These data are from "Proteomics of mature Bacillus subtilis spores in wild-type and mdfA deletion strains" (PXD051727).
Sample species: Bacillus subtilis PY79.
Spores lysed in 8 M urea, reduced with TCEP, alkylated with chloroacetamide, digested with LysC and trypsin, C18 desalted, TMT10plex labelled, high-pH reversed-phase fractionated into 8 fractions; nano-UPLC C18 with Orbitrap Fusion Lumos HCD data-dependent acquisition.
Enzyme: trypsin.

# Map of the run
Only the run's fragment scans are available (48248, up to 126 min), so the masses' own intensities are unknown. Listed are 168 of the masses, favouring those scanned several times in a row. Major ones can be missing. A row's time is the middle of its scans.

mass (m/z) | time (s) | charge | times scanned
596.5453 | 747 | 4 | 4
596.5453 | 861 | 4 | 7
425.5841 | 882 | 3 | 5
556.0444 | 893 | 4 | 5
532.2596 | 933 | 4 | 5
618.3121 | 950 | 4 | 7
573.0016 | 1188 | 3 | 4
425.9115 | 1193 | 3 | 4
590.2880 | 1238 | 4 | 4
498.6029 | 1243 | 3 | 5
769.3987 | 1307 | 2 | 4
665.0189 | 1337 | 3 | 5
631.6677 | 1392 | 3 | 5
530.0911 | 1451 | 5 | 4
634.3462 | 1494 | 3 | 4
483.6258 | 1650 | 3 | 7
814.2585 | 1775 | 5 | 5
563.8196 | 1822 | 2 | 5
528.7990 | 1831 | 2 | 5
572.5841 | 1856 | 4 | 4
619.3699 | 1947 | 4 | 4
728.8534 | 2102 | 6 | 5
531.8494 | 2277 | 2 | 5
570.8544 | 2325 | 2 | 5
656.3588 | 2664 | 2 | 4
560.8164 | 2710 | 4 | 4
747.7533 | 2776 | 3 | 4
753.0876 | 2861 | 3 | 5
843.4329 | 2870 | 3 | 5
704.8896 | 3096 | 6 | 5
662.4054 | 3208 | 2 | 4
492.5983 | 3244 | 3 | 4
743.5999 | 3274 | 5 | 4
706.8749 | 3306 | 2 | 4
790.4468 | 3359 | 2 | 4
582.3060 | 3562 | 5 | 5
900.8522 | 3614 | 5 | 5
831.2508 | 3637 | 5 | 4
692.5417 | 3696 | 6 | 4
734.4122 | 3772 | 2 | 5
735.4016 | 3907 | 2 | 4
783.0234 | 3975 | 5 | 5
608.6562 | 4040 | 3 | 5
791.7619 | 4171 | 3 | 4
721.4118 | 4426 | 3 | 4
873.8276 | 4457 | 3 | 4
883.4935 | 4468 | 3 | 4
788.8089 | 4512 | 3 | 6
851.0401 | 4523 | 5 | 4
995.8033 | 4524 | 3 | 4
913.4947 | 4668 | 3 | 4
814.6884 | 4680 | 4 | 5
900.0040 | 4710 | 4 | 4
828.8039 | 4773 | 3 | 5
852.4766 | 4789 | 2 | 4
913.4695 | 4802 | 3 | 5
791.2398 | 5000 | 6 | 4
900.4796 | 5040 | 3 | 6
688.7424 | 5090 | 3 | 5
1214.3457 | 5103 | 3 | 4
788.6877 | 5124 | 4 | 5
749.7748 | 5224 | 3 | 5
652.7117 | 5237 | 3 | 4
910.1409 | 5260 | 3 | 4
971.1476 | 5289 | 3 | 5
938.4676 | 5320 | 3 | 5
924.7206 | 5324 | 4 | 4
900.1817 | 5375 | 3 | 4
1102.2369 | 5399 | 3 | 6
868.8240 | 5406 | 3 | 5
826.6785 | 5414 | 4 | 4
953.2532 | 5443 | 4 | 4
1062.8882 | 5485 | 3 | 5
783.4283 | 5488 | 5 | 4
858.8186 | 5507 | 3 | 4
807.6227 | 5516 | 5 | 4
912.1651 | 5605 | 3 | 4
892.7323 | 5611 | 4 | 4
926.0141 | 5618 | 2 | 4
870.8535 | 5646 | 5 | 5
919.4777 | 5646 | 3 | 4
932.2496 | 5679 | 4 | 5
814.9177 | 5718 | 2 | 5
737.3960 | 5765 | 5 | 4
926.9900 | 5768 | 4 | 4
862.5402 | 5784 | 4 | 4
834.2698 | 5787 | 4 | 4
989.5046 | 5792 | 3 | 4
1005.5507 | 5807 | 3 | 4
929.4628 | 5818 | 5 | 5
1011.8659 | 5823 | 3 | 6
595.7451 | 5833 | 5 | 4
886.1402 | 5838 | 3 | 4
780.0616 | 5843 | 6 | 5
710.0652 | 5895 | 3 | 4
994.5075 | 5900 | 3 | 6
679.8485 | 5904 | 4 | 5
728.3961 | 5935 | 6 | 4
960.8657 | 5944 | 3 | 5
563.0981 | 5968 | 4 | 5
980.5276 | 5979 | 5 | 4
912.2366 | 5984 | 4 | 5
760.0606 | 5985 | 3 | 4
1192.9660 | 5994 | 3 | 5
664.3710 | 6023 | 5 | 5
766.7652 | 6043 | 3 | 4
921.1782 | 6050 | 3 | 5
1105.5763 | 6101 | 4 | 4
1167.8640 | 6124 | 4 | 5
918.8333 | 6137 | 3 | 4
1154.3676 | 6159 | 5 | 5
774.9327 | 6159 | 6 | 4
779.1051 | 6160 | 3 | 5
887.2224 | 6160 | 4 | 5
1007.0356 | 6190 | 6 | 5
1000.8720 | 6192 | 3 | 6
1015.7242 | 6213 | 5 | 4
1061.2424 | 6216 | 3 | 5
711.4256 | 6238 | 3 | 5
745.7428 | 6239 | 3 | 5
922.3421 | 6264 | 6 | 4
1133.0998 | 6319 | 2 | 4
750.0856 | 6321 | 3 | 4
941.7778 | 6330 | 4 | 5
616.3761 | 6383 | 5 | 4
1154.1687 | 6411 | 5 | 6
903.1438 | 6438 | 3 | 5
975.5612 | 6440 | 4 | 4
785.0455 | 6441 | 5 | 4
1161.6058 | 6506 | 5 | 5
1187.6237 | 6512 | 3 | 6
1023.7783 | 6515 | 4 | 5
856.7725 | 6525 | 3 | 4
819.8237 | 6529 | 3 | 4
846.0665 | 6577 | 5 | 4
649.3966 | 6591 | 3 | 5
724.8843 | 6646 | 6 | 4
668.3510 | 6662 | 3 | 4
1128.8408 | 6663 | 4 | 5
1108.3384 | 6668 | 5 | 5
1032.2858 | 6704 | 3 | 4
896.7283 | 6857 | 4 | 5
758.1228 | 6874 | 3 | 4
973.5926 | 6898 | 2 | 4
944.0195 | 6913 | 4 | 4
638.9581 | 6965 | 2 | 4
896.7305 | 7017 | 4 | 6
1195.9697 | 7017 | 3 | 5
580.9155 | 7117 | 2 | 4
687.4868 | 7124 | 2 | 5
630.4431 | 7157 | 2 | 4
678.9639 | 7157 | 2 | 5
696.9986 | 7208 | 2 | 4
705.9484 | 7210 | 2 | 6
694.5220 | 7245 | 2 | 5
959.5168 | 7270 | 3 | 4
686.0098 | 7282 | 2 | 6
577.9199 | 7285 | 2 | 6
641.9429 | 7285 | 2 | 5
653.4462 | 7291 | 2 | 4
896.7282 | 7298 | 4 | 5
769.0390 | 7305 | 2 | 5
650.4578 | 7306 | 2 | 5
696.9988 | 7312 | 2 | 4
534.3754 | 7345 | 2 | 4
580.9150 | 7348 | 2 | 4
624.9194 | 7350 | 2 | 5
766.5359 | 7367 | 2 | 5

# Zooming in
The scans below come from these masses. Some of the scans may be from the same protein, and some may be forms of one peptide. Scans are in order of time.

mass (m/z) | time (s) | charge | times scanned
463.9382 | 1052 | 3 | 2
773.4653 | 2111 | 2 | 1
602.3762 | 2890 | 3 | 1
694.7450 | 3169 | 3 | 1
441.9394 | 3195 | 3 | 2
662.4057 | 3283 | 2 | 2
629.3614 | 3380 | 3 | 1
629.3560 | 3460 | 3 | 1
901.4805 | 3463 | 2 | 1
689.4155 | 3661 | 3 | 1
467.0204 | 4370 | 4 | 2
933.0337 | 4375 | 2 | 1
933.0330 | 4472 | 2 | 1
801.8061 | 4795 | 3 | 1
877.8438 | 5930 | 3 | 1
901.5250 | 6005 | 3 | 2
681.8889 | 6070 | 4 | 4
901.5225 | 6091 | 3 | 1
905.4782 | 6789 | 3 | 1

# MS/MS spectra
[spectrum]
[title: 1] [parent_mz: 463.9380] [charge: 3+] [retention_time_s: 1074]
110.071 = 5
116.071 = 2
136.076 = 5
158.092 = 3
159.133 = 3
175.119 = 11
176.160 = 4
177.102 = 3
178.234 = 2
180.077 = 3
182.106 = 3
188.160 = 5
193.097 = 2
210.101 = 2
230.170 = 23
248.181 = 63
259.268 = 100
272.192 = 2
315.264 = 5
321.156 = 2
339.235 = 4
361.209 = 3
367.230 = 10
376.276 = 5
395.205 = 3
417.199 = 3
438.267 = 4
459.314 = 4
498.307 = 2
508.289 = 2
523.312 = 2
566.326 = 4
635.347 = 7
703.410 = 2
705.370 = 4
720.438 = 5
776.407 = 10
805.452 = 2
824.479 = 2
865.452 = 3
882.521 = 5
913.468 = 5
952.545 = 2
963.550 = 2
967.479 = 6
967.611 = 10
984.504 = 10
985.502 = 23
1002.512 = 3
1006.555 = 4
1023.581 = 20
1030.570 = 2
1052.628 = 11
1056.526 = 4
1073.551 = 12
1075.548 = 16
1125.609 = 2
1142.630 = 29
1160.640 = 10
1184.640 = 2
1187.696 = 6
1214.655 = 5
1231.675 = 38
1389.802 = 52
Best match: unknown

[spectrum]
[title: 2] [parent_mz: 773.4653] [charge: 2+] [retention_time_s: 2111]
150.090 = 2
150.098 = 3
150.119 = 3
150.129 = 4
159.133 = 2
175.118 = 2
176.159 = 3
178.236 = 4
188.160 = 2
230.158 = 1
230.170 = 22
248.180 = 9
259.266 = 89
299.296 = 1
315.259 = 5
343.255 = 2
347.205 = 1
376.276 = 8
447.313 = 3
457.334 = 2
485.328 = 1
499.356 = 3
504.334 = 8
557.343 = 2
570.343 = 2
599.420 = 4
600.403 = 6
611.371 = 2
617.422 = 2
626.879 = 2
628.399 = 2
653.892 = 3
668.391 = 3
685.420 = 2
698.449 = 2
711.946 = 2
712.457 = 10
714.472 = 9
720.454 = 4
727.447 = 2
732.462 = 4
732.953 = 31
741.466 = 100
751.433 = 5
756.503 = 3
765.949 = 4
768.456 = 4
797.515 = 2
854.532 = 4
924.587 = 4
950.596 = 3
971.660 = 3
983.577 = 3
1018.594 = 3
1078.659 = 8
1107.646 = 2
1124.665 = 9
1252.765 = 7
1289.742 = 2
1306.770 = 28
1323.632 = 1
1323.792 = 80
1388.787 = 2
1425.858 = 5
Best match: (+229.16)-LREGM(+15.99)PIGAK(+229.16)
Certainty: probable
Source protein: Large ribosomal subunit protein uL5 (rplE, P12877)
Fragment assignments: precursor-CH4SO++ (741.466), cleaved tag (230.170), y5+ (714.472), y3+ (504.334), y1+ (376.276), a3+ (600.403), a1+ (315.259), y7-CH4SO+ (854.532), b5-CH4SO+ (768.456), b2+ (499.356), y2+ (447.313), y8-CH4SO+ (983.577), b4-NH3+ (668.391), b3+ (628.399), b4+ (685.420), b1+ (343.255), b3-NH3+ (611.371), y4+ (617.422)

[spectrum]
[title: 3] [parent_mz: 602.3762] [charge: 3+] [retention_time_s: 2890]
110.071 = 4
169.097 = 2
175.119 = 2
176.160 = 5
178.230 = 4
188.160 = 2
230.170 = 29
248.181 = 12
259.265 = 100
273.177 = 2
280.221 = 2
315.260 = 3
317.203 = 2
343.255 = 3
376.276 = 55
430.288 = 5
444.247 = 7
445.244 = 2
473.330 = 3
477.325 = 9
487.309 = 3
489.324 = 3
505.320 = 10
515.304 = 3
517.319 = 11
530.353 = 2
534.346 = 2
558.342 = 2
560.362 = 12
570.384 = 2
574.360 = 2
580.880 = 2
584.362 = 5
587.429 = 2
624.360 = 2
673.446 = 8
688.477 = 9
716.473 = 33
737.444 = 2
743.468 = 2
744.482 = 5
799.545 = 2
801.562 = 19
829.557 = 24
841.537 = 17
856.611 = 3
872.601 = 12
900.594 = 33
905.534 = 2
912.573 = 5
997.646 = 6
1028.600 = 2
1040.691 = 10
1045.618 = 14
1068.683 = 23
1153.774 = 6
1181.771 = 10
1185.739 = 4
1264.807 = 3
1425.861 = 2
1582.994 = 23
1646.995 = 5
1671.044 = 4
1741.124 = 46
Best match: (+229.16)-K(+229.16)EIAPALM(+15.99)TK(+229.16)
Certainty: secure
Source protein: Large ribosomal subunit protein uL5 (rplE, P12877)
Fragment assignments: y1+ (376.276), b4+ (900.594), b2+ (716.473), cleaved tag (230.170), b3+ (829.557), b6+ (1068.683), a3+ (801.562), y6-CH4SO+ (841.537), y3-CH4SO+ (560.362), a4+ (872.601), b7+ (1181.771), a6+ (1040.691), y2+ (477.325), a2+ (688.477), y4-CH4SO+ (673.446), b5+ (997.646), a7+ (1153.774), y7-CH4SO+ (912.573), y5-CH4SO+ (744.482), b8-CH4SO+ (1264.807), y3+ (624.360), y4+ (737.444), y6+ (905.534), b1+ (587.429)

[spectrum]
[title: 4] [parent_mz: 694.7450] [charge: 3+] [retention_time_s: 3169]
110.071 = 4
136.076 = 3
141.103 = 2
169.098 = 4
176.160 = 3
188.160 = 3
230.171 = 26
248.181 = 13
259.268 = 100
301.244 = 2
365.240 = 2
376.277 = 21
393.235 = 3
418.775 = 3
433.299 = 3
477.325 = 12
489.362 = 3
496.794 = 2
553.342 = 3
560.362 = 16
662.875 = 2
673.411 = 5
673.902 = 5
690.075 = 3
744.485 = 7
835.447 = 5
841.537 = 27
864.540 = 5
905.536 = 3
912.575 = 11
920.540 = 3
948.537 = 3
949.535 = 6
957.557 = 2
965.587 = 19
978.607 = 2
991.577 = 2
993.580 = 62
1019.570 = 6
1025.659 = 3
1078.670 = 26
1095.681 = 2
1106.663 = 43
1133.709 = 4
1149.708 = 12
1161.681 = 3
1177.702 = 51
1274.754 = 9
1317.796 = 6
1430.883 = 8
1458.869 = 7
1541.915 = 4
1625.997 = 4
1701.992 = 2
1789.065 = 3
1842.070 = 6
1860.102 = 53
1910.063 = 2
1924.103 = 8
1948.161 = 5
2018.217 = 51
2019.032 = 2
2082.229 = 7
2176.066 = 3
Compared with scan 3, this peptide measures about 277.11 Da heavier. Recurring here: that scan's y1+, y2+ and y6+. Moved by the same mass: that scan's b1+ to 864.540 (b3+ here), b2+ to 993.580 (b4+ here), b3+ to 1106.663 (b5+ here), b4+ to 1177.702 (b6+ here), b5+ to 1274.754 (b7+ here).
Best match: (+229.16)-YNK(+229.16)EIAPALM(+15.99)TK(+229.16)
Certainty: secure
Source protein: Large ribosomal subunit protein uL5 (rplE, P12877)
Fragment assignments: b4+ (993.580), b6+ (1177.702), b5+ (1106.663), y6-CH4SO+ (841.537), a5+ (1078.670), cleaved tag (230.171), y1+ (376.277), a4+ (965.587), y3-CH4SO+ (560.362), y2+ (477.325), a6+ (1149.708), y7-CH4SO+ (912.575), b7+ (1274.754), a9+ (1430.883), b9+ (1458.869), y5-CH4SO+ (744.485), precursor+ (2082.229), precursor-CH4SO+++ (673.411), b3+ (864.540), b10-CH4SO+ (1541.915), y11-CH4SO+ (1625.997), y6+ (905.536), b1+ (393.235), y8-CH4SO+ (1025.659), immonium Y (136.076), a1+ (365.240)

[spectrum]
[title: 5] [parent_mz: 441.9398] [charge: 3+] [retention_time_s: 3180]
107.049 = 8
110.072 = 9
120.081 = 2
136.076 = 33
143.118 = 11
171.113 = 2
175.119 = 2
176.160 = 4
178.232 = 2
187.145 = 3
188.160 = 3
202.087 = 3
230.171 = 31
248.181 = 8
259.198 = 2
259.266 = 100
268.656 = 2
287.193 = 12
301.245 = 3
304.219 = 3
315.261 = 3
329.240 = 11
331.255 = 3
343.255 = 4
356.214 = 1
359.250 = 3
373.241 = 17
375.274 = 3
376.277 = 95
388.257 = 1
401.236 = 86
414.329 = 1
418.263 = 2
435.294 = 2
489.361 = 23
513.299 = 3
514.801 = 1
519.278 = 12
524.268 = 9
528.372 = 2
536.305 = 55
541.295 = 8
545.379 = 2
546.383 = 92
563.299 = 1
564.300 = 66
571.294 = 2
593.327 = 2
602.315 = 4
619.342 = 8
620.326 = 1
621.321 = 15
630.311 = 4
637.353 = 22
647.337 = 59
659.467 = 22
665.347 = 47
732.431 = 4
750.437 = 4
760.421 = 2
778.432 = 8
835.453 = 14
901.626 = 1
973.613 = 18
Best match: (+229.16)-GNYTLGIK(+229.16)
Certainty: secure
Source protein: Large ribosomal subunit protein uL5 (rplE, P12877)
Fragment assignments: y1+ (376.277), y3+ (546.383), b2+ (401.236), b3+ (564.300), b4-H2O+ (647.337), a3+ (536.305), b4+ (665.347), immonium Y (136.076), cleaved tag (230.171), y2+ (489.361), a4+ (637.353), y4+ (659.467), a2+ (373.241), b6+ (835.453), b1+ (287.193), int(LG-CO) (143.118), b5+ (778.432), a5+ (750.437), y1-NH3+ (359.250), b5-H2O+ (760.421), y3-H2O+ (528.372), a1+ (259.198), int(LG) (171.113)

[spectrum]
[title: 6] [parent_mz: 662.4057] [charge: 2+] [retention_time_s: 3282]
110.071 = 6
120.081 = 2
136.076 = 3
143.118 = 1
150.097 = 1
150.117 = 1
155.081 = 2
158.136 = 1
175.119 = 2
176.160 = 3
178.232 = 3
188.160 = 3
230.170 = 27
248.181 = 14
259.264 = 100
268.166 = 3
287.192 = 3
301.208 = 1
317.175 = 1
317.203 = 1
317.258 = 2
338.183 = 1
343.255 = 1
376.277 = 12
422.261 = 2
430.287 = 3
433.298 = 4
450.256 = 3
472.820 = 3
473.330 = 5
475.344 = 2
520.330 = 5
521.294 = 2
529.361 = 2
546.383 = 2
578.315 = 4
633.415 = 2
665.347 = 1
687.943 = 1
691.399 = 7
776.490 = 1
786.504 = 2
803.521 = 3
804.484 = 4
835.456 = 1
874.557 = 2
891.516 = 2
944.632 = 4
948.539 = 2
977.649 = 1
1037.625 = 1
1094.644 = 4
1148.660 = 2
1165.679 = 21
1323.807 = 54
Same neutral mass as scan 5, at another charge, but 2 min later. The peaks in common include scan 5's b1+, b4+, b6+, y1+ and y3+.
Best match: (+229.16)-GNYTLGIK(+229.16)
Certainty: favoured
Also possible: (+229.16)-GYNTLGIK(+229.16) (outside chance)
Source protein: Large ribosomal subunit protein uL5 (rplE, P12877), if the peptide is right
Fragment assignments under the best match: precursor+ (1323.807), cleaved tag (230.170), y1+ (376.277), immonium Y (136.076), b1+ (287.192), b7+ (948.539), y3+ (546.383), y3-NH3+ (529.361), b6+ (835.456), b4+ (665.347), y7+ (1037.625)

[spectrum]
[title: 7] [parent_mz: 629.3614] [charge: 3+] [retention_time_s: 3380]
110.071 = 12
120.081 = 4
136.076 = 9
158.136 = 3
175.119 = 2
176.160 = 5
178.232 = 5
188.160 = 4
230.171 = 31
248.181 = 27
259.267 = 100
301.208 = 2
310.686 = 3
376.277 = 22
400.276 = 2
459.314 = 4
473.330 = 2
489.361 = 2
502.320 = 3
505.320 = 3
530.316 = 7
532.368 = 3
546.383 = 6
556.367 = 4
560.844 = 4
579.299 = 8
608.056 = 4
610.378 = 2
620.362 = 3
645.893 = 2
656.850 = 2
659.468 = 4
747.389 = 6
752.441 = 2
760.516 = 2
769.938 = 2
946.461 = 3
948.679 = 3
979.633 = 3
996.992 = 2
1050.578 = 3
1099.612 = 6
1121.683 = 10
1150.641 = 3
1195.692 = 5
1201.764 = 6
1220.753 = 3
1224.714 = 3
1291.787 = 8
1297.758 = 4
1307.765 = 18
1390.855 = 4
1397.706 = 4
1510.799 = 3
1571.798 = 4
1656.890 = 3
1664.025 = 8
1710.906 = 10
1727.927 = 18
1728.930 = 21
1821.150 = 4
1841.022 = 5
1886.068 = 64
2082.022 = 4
Against scan 5, this peptide measures about 562.26 Da heavier. The peaks in common include that scan's y1+, y2+, y3+ and y4+. Moved by the same mass: scan 5's b6+ to 1397.706 (b11+ here).
Best match: (+229.16)-SFDGRGNYTLGIK(+229.16)
Certainty: probable
Source protein: Large ribosomal subunit protein uL5 (rplE, P12877)
Fragment assignments: precursor+ (1886.068), cleaved tag (230.171), y1+ (376.277), y10+ (1307.765), immonium Y (136.076), b3+ (579.299), y3+ (546.383), b12-NH3++ (747.389), b11+ (1397.706), immonium F (120.081), y4+ (659.468), b7-NH3+ (946.461), b12+ (1510.799), y2+ (489.361), y5+ (760.516)

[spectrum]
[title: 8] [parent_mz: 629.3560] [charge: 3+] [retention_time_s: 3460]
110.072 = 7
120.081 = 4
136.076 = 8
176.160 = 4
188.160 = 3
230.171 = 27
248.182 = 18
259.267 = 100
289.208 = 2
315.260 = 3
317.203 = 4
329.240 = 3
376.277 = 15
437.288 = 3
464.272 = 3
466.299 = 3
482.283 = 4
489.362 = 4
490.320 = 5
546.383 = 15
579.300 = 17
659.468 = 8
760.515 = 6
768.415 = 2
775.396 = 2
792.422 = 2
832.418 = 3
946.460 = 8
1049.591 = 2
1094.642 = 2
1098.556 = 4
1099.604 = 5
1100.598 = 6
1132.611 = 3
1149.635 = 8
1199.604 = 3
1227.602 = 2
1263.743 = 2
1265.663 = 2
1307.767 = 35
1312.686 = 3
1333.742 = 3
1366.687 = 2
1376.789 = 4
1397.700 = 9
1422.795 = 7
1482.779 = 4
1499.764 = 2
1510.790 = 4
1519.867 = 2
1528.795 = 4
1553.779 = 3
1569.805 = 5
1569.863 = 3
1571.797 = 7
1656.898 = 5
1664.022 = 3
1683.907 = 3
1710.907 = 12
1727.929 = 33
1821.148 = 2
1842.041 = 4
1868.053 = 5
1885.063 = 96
Same precursor as scan 7. The peaks in common include that scan's b11+, b12+, y1+, y2+, y3+, y4+, y5+ and y10+.
Best match: (+229.16)-SFDGRGNYTLGIK(+229.16)
Certainty: secure
Source protein: Large ribosomal subunit protein uL5 (rplE, P12877)
Fragment assignments: y10+ (1307.767), cleaved tag (230.171), b3+ (579.300), y1+ (376.277), y3+ (546.383), b11+ (1397.700), y4+ (659.468), immonium Y (136.076), b7-NH3+ (946.460), y11+ (1422.795), y5+ (760.515), immonium F (120.081), b1+ (317.203), b12+ (1510.790), y2+ (489.362), b2+ (464.272), y12+ (1569.863), a9+ (1199.604), b6-NH3+ (832.418), y8+ (1094.642), b9+ (1227.602), b5+ (792.422), b5-NH3+ (775.396), a1+ (289.208)

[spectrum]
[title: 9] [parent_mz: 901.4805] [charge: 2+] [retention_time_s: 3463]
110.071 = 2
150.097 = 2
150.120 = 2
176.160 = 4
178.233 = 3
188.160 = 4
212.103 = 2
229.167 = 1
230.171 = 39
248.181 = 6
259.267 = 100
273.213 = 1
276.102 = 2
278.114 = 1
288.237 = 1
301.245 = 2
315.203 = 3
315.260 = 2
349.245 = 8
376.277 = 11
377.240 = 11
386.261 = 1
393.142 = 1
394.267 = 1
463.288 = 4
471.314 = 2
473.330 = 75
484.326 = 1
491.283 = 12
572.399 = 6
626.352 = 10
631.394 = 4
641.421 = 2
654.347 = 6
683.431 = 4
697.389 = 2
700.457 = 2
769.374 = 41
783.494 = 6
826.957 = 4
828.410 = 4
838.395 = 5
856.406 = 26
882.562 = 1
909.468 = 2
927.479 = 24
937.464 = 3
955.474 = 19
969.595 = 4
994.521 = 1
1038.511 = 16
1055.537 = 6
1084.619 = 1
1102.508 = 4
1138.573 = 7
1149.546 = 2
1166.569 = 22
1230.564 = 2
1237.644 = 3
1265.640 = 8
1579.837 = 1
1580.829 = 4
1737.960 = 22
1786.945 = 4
Best match: (+229.16)-FNYDSVM(+15.99)QVPK(+229.16)
Certainty: secure
Source protein: Large ribosomal subunit protein uL5 (rplE, P12877)
Fragment assignments: y2+ (473.330), b4+ (769.374), cleaved tag (230.171), b5+ (856.406), a6+ (927.479), b8-CH4SO+ (1166.569), b6+ (955.474), b7-CH4SO+ (1038.511), b2+ (491.283), y1+ (376.277), b1+ (377.240), a3+ (626.352), b9-CH4SO+ (1265.640), a1+ (349.245), y5-CH4SO+ (783.494), b3+ (654.347), y3+ (572.399), b5-H2O+ (838.395), y7-CH4SO+ (969.595), a5+ (828.410), y4-NH3+ (683.431), b7+ (1102.508), a2+ (463.288), b6-H2O+ (937.464), y4+ (700.457), b8+ (1230.564), int(M(+15.99)Q) (276.102), y8-CH4SO+ (1084.619), y6-CH4SO+ (882.562), int(NYD) (393.142), int(NY) (278.114)

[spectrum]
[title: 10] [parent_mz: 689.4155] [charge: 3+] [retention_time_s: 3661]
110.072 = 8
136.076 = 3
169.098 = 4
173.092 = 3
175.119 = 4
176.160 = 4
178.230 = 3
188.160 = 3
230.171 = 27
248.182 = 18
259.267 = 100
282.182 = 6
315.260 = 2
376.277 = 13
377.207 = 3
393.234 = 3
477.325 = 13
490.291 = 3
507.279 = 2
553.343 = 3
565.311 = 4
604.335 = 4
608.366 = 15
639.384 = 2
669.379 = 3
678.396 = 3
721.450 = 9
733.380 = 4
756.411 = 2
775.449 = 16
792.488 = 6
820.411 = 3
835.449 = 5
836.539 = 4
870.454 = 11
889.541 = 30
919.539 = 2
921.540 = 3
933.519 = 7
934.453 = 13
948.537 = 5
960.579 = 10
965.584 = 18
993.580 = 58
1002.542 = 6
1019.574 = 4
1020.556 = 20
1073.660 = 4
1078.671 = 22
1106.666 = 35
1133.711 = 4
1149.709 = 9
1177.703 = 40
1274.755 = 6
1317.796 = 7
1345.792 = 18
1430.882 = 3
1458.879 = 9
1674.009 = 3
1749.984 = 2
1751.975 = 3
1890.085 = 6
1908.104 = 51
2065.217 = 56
Relative to scan 4, this peptide measures about 15.99 Da lighter. Recurring here: that scan's b1+, b4+, b5+, b6+, b7+, b9+, y1+ and y2+. Shifted by that mass: scan 4's y6+ to 889.541.
Best match: (+229.16)-YNK(+229.16)EIAPALMTK(+229.16)
Certainty: secure
Source protein: Large ribosomal subunit protein uL5 (rplE, P12877)
Fragment assignments: b4+ (993.580), b6+ (1177.703), b5+ (1106.666), y6+ (889.541), cleaved tag (230.171), a5+ (1078.671), a4+ (965.584), b8+ (1345.792), y3+ (608.366), y1+ (376.277), y2+ (477.325), y7+ (960.579), y4+ (721.450), b9+ (1458.879), a6+ (1149.709), a8+ (1317.796), y5+ (792.488), b7+ (1274.755), int(IAP) (282.182), a3+ (836.539), y8+ (1073.660), b1+ (393.234), y11+ (1674.009), a9+ (1430.882), immonium Y (136.076), b2+ (507.279)
Likely interfering peptide: (+229.16)-M(+15.99)LNESNISGTPLAVGYR, charge 3, m/z 689.70; its peaks: y1+ (175.119), b2+ (490.291), y5+ (565.311), b3+ (604.335), y6+ (678.396), b4+ (733.380), y7+ (775.449), b5+ (820.411), y9+ (933.519), b6+ (934.453), y10+ (1020.556)

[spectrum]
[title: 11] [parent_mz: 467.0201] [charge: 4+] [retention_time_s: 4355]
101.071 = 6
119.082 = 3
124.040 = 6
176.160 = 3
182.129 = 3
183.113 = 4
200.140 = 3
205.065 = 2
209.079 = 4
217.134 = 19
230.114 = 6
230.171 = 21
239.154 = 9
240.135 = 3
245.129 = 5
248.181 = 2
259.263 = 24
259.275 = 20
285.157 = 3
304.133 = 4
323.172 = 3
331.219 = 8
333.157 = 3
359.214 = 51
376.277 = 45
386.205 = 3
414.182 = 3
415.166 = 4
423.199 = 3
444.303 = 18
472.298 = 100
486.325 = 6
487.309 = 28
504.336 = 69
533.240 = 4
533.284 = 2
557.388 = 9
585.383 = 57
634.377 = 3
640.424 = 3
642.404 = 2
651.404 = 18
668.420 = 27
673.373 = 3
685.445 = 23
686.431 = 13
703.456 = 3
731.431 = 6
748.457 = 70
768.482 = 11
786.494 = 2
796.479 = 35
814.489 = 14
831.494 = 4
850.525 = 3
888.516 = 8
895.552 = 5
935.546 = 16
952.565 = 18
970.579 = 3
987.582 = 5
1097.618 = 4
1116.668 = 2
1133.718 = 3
Best match: (+229.16)-ELLTQVGM(+15.99)PFQK(+229.16)
Certainty: secure
Source protein: Large ribosomal subunit protein uL5 (rplE, P12877)
Fragment assignments: b2+ (472.298), y4+ (748.457), y2+ (504.336), b3+ (585.383), b1+ (359.214), y1+ (376.277), b5-H2O+ (796.479), y2-NH3+ (487.309), b4-H2O+ (668.420), cleaved tag (230.171), int(PF-CO) (217.134), y3+ (651.404), a2+ (444.303), b7-H2O+ (952.565), b5+ (814.489), b4+ (686.431), a3+ (557.388), a1+ (331.219), y6-CH4SO+ (888.516), int(TQ) (230.114), y2-H2O+ (486.325), y4-NH3+ (731.431), immonium Q (101.071), int(PF) (245.129), y7-CH4SO+ (987.582), b6-H2O+ (895.552), int(VGM(+15.99)) (304.133), y5-CH4SO+ (831.494), b7+ (970.579), int(QVG) (285.157), int(TQVG) (386.205), y3-NH3+ (634.377), a5+ (786.494), int(GM(+15.99)) (205.065)

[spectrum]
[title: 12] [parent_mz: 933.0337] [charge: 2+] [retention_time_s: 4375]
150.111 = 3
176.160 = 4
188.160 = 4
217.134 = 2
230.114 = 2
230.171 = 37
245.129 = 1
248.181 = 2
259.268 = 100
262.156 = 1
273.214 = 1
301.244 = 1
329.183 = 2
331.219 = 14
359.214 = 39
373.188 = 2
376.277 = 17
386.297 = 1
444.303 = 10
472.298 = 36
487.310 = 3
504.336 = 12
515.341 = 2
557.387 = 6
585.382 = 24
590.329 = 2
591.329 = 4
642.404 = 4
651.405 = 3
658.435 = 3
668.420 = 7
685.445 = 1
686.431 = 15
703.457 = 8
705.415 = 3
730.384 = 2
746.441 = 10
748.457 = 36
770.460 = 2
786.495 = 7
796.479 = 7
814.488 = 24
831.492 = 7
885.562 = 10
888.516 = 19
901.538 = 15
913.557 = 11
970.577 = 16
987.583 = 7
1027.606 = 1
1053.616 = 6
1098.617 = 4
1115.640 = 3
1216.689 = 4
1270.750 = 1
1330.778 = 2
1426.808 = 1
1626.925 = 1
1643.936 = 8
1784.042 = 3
Same neutral mass as scan 11, at another charge and at about the same time. Shared peaks include that scan's b3+, b4+, b5+, b7+, y1+, y2+, y3+ and y4+.
Best match: (+229.16)-ELLTQVGM(+15.99)PFQK(+229.16)
Certainty: secure
Source protein: Large ribosomal subunit protein uL5 (rplE, P12877)
Fragment assignments: b1+ (359.214), cleaved tag (230.171), b2+ (472.298), y4+ (748.457), b3+ (585.382), b5+ (814.488), y6-CH4SO+ (888.516), y1+ (376.277), b7+ (970.577), b4+ (686.431), a1+ (331.219), y2+ (504.336), b6+ (913.557), a6+ (885.562), a2+ (444.303), b5-H2O+ (796.479), a5+ (786.495), y7-CH4SO+ (987.583), y5-CH4SO+ (831.492), b4-H2O+ (668.420), a3+ (557.387), b8-CH4SO+ (1053.616), y9-CH4SO+ (1216.689), y2-NH3+ (487.310), a4+ (658.435), y3+ (651.405), y8-CH4SO+ (1115.640), int(PF-CO) (217.134), int(PFQ) (373.188), y8++ (590.329), int(TQV) (329.183), int(TQ) (230.114), int(PF) (245.129)

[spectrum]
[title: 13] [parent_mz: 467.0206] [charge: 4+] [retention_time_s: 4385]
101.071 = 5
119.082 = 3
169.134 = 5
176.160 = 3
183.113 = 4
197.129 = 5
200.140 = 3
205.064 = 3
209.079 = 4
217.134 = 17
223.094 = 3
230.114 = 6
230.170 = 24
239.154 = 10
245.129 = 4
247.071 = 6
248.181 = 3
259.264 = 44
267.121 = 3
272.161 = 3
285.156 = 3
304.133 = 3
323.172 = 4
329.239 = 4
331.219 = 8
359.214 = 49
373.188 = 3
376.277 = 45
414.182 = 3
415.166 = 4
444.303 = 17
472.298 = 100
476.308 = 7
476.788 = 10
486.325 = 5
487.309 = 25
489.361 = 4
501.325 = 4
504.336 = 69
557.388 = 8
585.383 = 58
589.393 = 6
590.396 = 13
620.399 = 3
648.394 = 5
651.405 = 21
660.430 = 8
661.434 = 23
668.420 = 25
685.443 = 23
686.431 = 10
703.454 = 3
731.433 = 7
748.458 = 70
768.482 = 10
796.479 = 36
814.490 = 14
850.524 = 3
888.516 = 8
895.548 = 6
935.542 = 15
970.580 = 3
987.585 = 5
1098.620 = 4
The same neutral mass as scan 12, in a different charge state and at about the same time. The peaks in common include scan 12's b3+, b4+, b5+, b7+, y1+, y2+, y3+ and y4+.
Best match: (+229.16)-ELLTQVGM(+15.99)PFQK(+229.16)
Certainty: secure
Source protein: Large ribosomal subunit protein uL5 (rplE, P12877)
Fragment assignments: b2+ (472.298), y4+ (748.458), y2+ (504.336), b3+ (585.383), b1+ (359.214), y1+ (376.277), b5-H2O+ (796.479), y2-NH3+ (487.309), b4-H2O+ (668.420), cleaved tag (230.170), y3+ (651.405), a2+ (444.303), int(PF-CO) (217.134), b5+ (814.490), b4+ (686.431), a3+ (557.388), a1+ (331.219), y6-CH4SO+ (888.516), y4-NH3+ (731.433), int(TQ) (230.114), b6-H2O+ (895.548), y2-H2O+ (486.325), immonium Q (101.071), y7-CH4SO+ (987.585), int(PF) (245.129), int(VGM(+15.99)) (304.133), b7+ (970.580), int(GM(+15.99)) (205.064), int(QVG) (285.156), int(PFQ) (373.188)

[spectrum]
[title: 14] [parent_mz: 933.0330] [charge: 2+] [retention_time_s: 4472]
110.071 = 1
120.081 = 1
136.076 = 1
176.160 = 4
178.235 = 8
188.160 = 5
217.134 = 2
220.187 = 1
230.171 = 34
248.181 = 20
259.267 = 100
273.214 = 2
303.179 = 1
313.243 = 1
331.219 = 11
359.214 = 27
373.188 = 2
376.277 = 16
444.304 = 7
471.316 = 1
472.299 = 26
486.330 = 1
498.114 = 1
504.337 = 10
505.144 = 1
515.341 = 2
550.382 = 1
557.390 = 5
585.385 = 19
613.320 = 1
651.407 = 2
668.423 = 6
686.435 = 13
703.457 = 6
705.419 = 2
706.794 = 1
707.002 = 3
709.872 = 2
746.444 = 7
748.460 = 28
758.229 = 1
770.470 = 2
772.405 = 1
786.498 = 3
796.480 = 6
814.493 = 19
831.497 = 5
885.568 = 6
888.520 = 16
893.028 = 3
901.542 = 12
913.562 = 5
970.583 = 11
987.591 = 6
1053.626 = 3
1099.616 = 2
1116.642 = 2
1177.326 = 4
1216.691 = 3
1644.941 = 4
The same neutral mass as scan 11, at another charge, but 2 min later. Recurring here: that scan's b3+, b4+, b5+, b7+, y1+, y2+, y3+ and y4+.
Best match: (+229.16)-ELLTQVGM(+15.99)PFQK(+229.16)
Certainty: secure
Source protein: Large ribosomal subunit protein uL5 (rplE, P12877)
Fragment assignments: cleaved tag (230.171), y4+ (748.460), b1+ (359.214), b2+ (472.299), b5+ (814.493), b3+ (585.385), y1+ (376.277), y6-CH4SO+ (888.520), b4+ (686.435), a1+ (331.219), b7+ (970.583), y2+ (504.337), a2+ (444.304), b4-H2O+ (668.423), y7-CH4SO+ (987.591), b5-H2O+ (796.480), a6+ (885.568), a3+ (557.390), y5-CH4SO+ (831.497), b6+ (913.562), a5+ (786.498), b8-CH4SO+ (1053.626), y9-CH4SO+ (1216.691), b8-H2O+ (1099.616), int(PFQ) (373.188), y3+ (651.407), y2-H2O+ (486.330), immonium F (120.081)

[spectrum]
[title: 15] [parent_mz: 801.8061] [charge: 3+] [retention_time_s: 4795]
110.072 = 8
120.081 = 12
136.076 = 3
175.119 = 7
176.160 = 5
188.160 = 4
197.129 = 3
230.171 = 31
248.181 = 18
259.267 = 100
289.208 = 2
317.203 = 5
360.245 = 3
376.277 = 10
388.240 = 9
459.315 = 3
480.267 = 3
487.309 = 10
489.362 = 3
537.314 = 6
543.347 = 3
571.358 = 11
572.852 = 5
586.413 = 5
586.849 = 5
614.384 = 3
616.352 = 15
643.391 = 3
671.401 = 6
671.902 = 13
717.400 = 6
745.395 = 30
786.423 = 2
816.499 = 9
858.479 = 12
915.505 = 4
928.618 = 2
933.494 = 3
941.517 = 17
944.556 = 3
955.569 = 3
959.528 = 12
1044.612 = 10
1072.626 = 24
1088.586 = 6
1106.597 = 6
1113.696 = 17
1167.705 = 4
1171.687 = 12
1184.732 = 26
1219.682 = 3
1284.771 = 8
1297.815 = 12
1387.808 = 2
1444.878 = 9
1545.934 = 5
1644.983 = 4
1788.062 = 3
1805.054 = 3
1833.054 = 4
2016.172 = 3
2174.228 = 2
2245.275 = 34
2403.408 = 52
Best match: (+229.16)-SAVEELTFIAGQK(+229.16)PVVTR
Certainty: secure
Source protein: Large ribosomal subunit protein uL5 (rplE, P12877)
Fragment assignments: precursor+ (2403.408), cleaved tag (230.171), b5+ (745.395), y9+ (1184.732), y8+ (1113.696), b7-H2O+ (941.517), b4+ (616.352), b7+ (959.528), immonium F (120.081), y10+ (1297.815), b6+ (858.479), y5+ (571.358), b3+ (487.309), y11+ (1444.878), b2+ (388.240), y1+ (175.119), b8-H2O+ (1088.586), a5+ (717.400), b8+ (1106.597), y12+ (1545.934), b1+ (317.203), y9-NH3+ (1167.705), b13+ (1833.054), y16+ (2016.172), y14+ (1788.062), int(AGQK(+229.16)) (614.384), a3+ (459.315), int(GQK(+229.16)) (543.347), b9+ (1219.682), a2+ (360.245), a13+ (1805.054), a1+ (289.208), y6+ (928.618)

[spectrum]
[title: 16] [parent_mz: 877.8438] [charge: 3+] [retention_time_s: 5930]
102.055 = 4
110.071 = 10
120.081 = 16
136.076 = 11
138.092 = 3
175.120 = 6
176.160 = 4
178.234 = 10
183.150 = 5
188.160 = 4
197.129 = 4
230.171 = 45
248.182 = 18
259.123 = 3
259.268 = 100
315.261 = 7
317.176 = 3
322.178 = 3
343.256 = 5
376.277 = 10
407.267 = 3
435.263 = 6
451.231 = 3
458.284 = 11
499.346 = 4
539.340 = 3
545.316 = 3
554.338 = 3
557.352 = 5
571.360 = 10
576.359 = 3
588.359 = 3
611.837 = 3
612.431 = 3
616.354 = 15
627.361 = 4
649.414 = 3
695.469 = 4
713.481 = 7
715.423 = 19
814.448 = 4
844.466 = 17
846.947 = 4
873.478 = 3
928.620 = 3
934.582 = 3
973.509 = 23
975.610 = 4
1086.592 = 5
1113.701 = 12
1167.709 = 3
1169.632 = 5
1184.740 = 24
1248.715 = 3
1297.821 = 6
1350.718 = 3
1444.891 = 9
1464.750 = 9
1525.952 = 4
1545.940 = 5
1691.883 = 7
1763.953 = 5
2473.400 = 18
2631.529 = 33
Against scan 15, the neutral mass is about 228.11 Da heavier. Shared peaks include that scan's y1+, y5+, y6+, y8+, y9+, y10+, y11+ and y12+. Shifted by that mass: scan 15's b1+ to 545.316 (b3+ here), b2+ to 616.354 (b4+ here), b3+ to 715.423 (b5+ here), b4+ to 844.466 (b6+ here), b5+ to 973.509 (b7+ here).
Best match: (+229.16)-IDSAVEELTFIAGQK(+229.16)PVVTR
Certainty: secure
Source protein: Large ribosomal subunit protein uL5 (rplE, P12877)
Fragment assignments: cleaved tag (230.171), precursor+ (2631.529), y9+ (1184.740), b7+ (973.509), b5+ (715.423), b6+ (844.466), immonium F (120.081), b4+ (616.354), y8+ (1113.701), b2+ (458.284), y5+ (571.360), y11+ (1444.891), a1+ (315.261), y10+ (1297.821), y1+ (175.120), b1+ (343.256), y12+ (1545.940), b9-H2O+ (1169.632), b8+ (1086.592), y8++ (557.352), immonium E (102.055), y10++ (649.414), y6+ (928.620), b3+ (545.316), y9-NH3+ (1167.709), y5-NH3+ (554.338), a4+ (588.359)

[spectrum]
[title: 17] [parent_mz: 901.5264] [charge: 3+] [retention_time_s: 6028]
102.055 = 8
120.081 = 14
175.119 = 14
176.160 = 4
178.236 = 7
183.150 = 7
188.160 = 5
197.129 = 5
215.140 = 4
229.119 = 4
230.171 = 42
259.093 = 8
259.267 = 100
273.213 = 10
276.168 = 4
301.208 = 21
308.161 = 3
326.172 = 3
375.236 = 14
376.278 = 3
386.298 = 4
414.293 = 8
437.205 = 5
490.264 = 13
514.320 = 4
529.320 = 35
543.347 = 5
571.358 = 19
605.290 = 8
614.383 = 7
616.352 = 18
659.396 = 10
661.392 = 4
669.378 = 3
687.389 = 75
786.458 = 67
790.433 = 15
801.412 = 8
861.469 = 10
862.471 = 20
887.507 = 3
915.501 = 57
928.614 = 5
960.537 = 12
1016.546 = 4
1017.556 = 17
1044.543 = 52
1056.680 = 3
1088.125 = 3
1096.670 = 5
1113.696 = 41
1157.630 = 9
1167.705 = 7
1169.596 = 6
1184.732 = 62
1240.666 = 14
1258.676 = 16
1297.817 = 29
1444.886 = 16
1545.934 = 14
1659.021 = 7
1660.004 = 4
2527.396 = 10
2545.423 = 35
Against scan 16, the neutral mass is about 71.05 Da heavier. The peaks in common include that scan's y1+, y5+, y6+, y8+, y9+, y10+, y11+ and y12+. Shifted by that mass: that scan's b1+ to 414.293 (b2+ here), b2+ to 529.320 (b3+ here), b3+ to 616.352 (b4+ here), b4+ to 687.389 (b5+ here), b5+ to 786.458 (b6+ here).
Best match: (+229.16)-AIDSAVEELTFIAGQK(+229.16)PVVTR
Certainty: probable
Source protein: Large ribosomal subunit protein uL5 (rplE, P12877)
Fragment assignments: b5+ (687.389), b6+ (786.458), y9+ (1184.732), b7+ (915.501), b8+ (1044.543), cleaved tag (230.171), y8+ (1113.696), b3+ (529.320), y10+ (1297.817), b1+ (301.208), y5+ (571.358), b4+ (616.352), b10+ (1258.676), y11+ (1444.886), y3+ (375.236), y12+ (1545.934), b10-H2O+ (1240.666), immonium F (120.081), y1+ (175.119), a1+ (273.213), a5+ (659.396), b9+ (1157.630), int(EE) (259.093), b2+ (414.293), immonium E (102.055), int(AGQK(+229.16)) (614.383), y9-NH3+ (1167.705), y13+ (1659.021), int(PV) (197.129), y8-NH3+ (1096.670), y6+ (928.614), int(GQK(+229.16)) (543.347), int(ID) (229.119), a2+ (386.298), a8+ (1016.546), int(LT) (215.140), y2+ (276.168), a7+ (887.507), b5-H2O+ (669.378), y7+ (1056.680)

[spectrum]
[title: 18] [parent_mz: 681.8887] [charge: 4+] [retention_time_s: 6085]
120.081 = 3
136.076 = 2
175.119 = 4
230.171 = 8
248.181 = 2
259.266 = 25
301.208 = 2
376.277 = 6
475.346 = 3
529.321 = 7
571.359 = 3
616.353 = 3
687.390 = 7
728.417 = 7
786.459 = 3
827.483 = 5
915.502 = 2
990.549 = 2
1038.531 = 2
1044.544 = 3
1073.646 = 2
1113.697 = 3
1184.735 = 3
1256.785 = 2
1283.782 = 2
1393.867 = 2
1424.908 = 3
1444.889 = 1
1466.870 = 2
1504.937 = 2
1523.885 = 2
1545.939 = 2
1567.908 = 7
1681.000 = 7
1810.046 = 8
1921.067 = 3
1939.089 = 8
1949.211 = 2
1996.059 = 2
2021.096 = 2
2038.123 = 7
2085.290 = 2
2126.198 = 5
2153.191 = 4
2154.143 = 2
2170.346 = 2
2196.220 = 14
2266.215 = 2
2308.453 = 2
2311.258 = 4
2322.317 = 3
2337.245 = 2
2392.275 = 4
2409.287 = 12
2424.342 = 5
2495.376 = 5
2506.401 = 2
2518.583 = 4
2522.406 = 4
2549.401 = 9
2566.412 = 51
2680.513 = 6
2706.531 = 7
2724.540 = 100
Best match: none found

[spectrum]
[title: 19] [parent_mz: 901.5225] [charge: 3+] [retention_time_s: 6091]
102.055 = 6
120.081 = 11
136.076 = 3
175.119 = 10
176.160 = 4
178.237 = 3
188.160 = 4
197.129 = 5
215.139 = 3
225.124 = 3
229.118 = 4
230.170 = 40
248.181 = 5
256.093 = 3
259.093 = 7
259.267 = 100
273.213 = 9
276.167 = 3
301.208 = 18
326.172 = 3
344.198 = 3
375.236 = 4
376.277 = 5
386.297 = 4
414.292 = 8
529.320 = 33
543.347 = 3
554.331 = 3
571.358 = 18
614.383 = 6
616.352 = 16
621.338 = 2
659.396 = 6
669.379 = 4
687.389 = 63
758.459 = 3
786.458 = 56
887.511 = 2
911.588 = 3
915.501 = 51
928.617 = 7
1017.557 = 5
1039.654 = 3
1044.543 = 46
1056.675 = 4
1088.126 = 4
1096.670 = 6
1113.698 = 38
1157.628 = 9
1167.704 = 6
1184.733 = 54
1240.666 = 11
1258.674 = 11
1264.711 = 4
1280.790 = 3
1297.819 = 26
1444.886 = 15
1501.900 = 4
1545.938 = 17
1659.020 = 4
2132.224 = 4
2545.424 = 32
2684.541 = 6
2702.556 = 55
Same precursor as scan 17. The peaks in common include that scan's y6+, y7+, y8+, y9+, y10+, y11+, y12+ and y13+.
Best match: (+229.16)-AIDSAVEELTFIAGQK(+229.16)PVVTR
Certainty: secure
Source protein: Large ribosomal subunit protein uL5 (rplE, P12877)
Fragment assignments: b5+ (687.389), b6+ (786.458), precursor+ (2702.556), y9+ (1184.733), b7+ (915.501), b8+ (1044.543), cleaved tag (230.170), y8+ (1113.698), b3+ (529.320), y10+ (1297.819), y5+ (571.358), b1+ (301.208), y12+ (1545.938), b4+ (616.352), y11+ (1444.886), immonium F (120.081), b10-H2O+ (1240.666), b10+ (1258.674), y1+ (175.119), a1+ (273.213), b9+ (1157.628), b2+ (414.292), int(EE) (259.093), y6+ (928.617), immonium E (102.055), a5+ (659.396), int(AGQK(+229.16)) (614.383), y9-NH3+ (1167.704), y8-NH3+ (1096.670), int(PV) (197.129), y3+ (375.236), int(ID) (229.118), y7+ (1056.675), y13+ (1659.020), b5-H2O+ (669.379), a2+ (386.297), a6+ (758.459), int(GQK(+229.16)) (543.347), y5-NH3+ (554.331), y2+ (276.167), y10-NH3+ (1280.790), y7-NH3+ (1039.654), y6-NH3+ (911.588), int(LT) (215.139), a7+ (887.511)

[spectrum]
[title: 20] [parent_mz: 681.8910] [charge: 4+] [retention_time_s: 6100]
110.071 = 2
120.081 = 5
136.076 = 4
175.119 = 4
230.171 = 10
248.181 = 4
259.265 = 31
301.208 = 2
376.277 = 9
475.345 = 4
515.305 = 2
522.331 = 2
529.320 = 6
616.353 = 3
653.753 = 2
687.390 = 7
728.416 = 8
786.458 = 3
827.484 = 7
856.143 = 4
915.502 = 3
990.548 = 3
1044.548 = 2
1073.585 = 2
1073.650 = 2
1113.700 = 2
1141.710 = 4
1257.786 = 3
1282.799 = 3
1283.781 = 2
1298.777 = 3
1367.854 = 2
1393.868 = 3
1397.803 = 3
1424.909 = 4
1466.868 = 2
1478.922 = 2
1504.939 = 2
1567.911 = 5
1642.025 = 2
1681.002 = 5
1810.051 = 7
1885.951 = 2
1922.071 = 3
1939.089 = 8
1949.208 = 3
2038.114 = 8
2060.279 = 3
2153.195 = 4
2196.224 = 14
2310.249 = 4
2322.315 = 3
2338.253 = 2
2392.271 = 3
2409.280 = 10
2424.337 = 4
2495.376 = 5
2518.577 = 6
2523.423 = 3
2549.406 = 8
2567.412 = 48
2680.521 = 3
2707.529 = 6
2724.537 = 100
Best match: unassigned

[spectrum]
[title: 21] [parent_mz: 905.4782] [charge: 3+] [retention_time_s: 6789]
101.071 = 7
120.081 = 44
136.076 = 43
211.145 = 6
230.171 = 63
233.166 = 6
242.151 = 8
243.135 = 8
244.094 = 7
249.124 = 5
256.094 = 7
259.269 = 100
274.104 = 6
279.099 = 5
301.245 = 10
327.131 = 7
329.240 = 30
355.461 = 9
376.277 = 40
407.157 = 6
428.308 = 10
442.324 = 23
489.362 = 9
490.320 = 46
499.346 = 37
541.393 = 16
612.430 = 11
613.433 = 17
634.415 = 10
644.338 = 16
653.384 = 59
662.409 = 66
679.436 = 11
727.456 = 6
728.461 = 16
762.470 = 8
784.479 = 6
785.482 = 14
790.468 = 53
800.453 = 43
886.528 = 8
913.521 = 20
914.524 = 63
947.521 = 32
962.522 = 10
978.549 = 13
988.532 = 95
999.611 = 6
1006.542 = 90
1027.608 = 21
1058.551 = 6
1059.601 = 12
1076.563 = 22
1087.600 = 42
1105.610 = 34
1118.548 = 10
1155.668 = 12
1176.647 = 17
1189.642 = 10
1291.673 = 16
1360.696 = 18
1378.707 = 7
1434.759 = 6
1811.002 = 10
Best match: (+229.16)-VIGYQDTVADSFIEFFYNK(+229.16)
Certainty: secure
Source protein: Immunity protein YobK (yobK, O34596)
Fragment assignments: b7-H2O+ (988.532), b7+ (1006.542), b4+ (662.409), cleaved tag (230.171), y3+ (653.384), b5+ (790.468), y2+ (490.320), immonium F (120.081), y4+ (800.453), immonium Y (136.076), b8-H2O+ (1087.600), y1+ (376.277), b3+ (499.346), b8+ (1105.610), y5+ (947.521), b1+ (329.240), b2+ (442.324), y6+ (1076.563), b11-H2O+ (1360.696), b9+ (1176.647), b10+ (1291.673), a7+ (978.549), y7+ (1189.642), a1+ (301.245), a4+ (634.415), int(IE) (243.135), a5+ (762.470), b11+ (1378.707), int(QD) (244.094), immonium Q (101.071), int(ADS-H2O) (256.094), int(YQD) (407.157), int(ADS) (274.104), y6-H2O+ (1058.551)

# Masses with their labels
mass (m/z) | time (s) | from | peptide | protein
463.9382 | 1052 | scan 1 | unknown | -
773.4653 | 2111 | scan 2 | (+229.16)-LREGM(+15.99)PIGAK(+229.16) | rplE
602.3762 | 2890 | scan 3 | (+229.16)-K(+229.16)EIAPALM(+15.99)TK(+229.16) | rplE
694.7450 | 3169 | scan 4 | (+229.16)-YNK(+229.16)EIAPALM(+15.99)TK(+229.16) | rplE
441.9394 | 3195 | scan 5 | (+229.16)-GNYTLGIK(+229.16) | rplE
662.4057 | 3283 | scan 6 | (+229.16)-GNYTLGIK(+229.16) (uncertain) | rplE, if the peptide is right
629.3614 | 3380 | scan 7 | (+229.16)-SFDGRGNYTLGIK(+229.16) | rplE
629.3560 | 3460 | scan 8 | (+229.16)-SFDGRGNYTLGIK(+229.16) | rplE
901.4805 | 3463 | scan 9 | (+229.16)-FNYDSVM(+15.99)QVPK(+229.16) | rplE
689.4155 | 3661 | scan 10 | (+229.16)-YNK(+229.16)EIAPALMTK(+229.16) | rplE
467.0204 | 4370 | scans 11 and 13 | (+229.16)-ELLTQVGM(+15.99)PFQK(+229.16) | rplE
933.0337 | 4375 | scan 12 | (+229.16)-ELLTQVGM(+15.99)PFQK(+229.16) | rplE
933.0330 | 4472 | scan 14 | (+229.16)-ELLTQVGM(+15.99)PFQK(+229.16) | rplE
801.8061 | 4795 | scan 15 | (+229.16)-SAVEELTFIAGQK(+229.16)PVVTR | rplE
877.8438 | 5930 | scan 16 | (+229.16)-IDSAVEELTFIAGQK(+229.16)PVVTR | rplE
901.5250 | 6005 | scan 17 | (+229.16)-AIDSAVEELTFIAGQK(+229.16)PVVTR | rplE
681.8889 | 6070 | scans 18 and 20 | unknown | -
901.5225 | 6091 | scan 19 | (+229.16)-AIDSAVEELTFIAGQK(+229.16)PVVTR | rplE
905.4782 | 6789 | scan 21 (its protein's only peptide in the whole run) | (+229.16)-VIGYQDTVADSFIEFFYNK(+229.16) | yobK (rests on one peptide)

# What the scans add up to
- Scans 2, 3, 4, 5, 7, 8, 9, 10, 11, 12, 13, 14, 15, 16, 17 and 19: 10 peptides of Large ribosomal subunit protein uL5 (rplE, P12877). These scans cover residues 8-30, 49-69, 79-88, 121-133 and 168-179 of its 179 residues. Scan 6 may belong here too.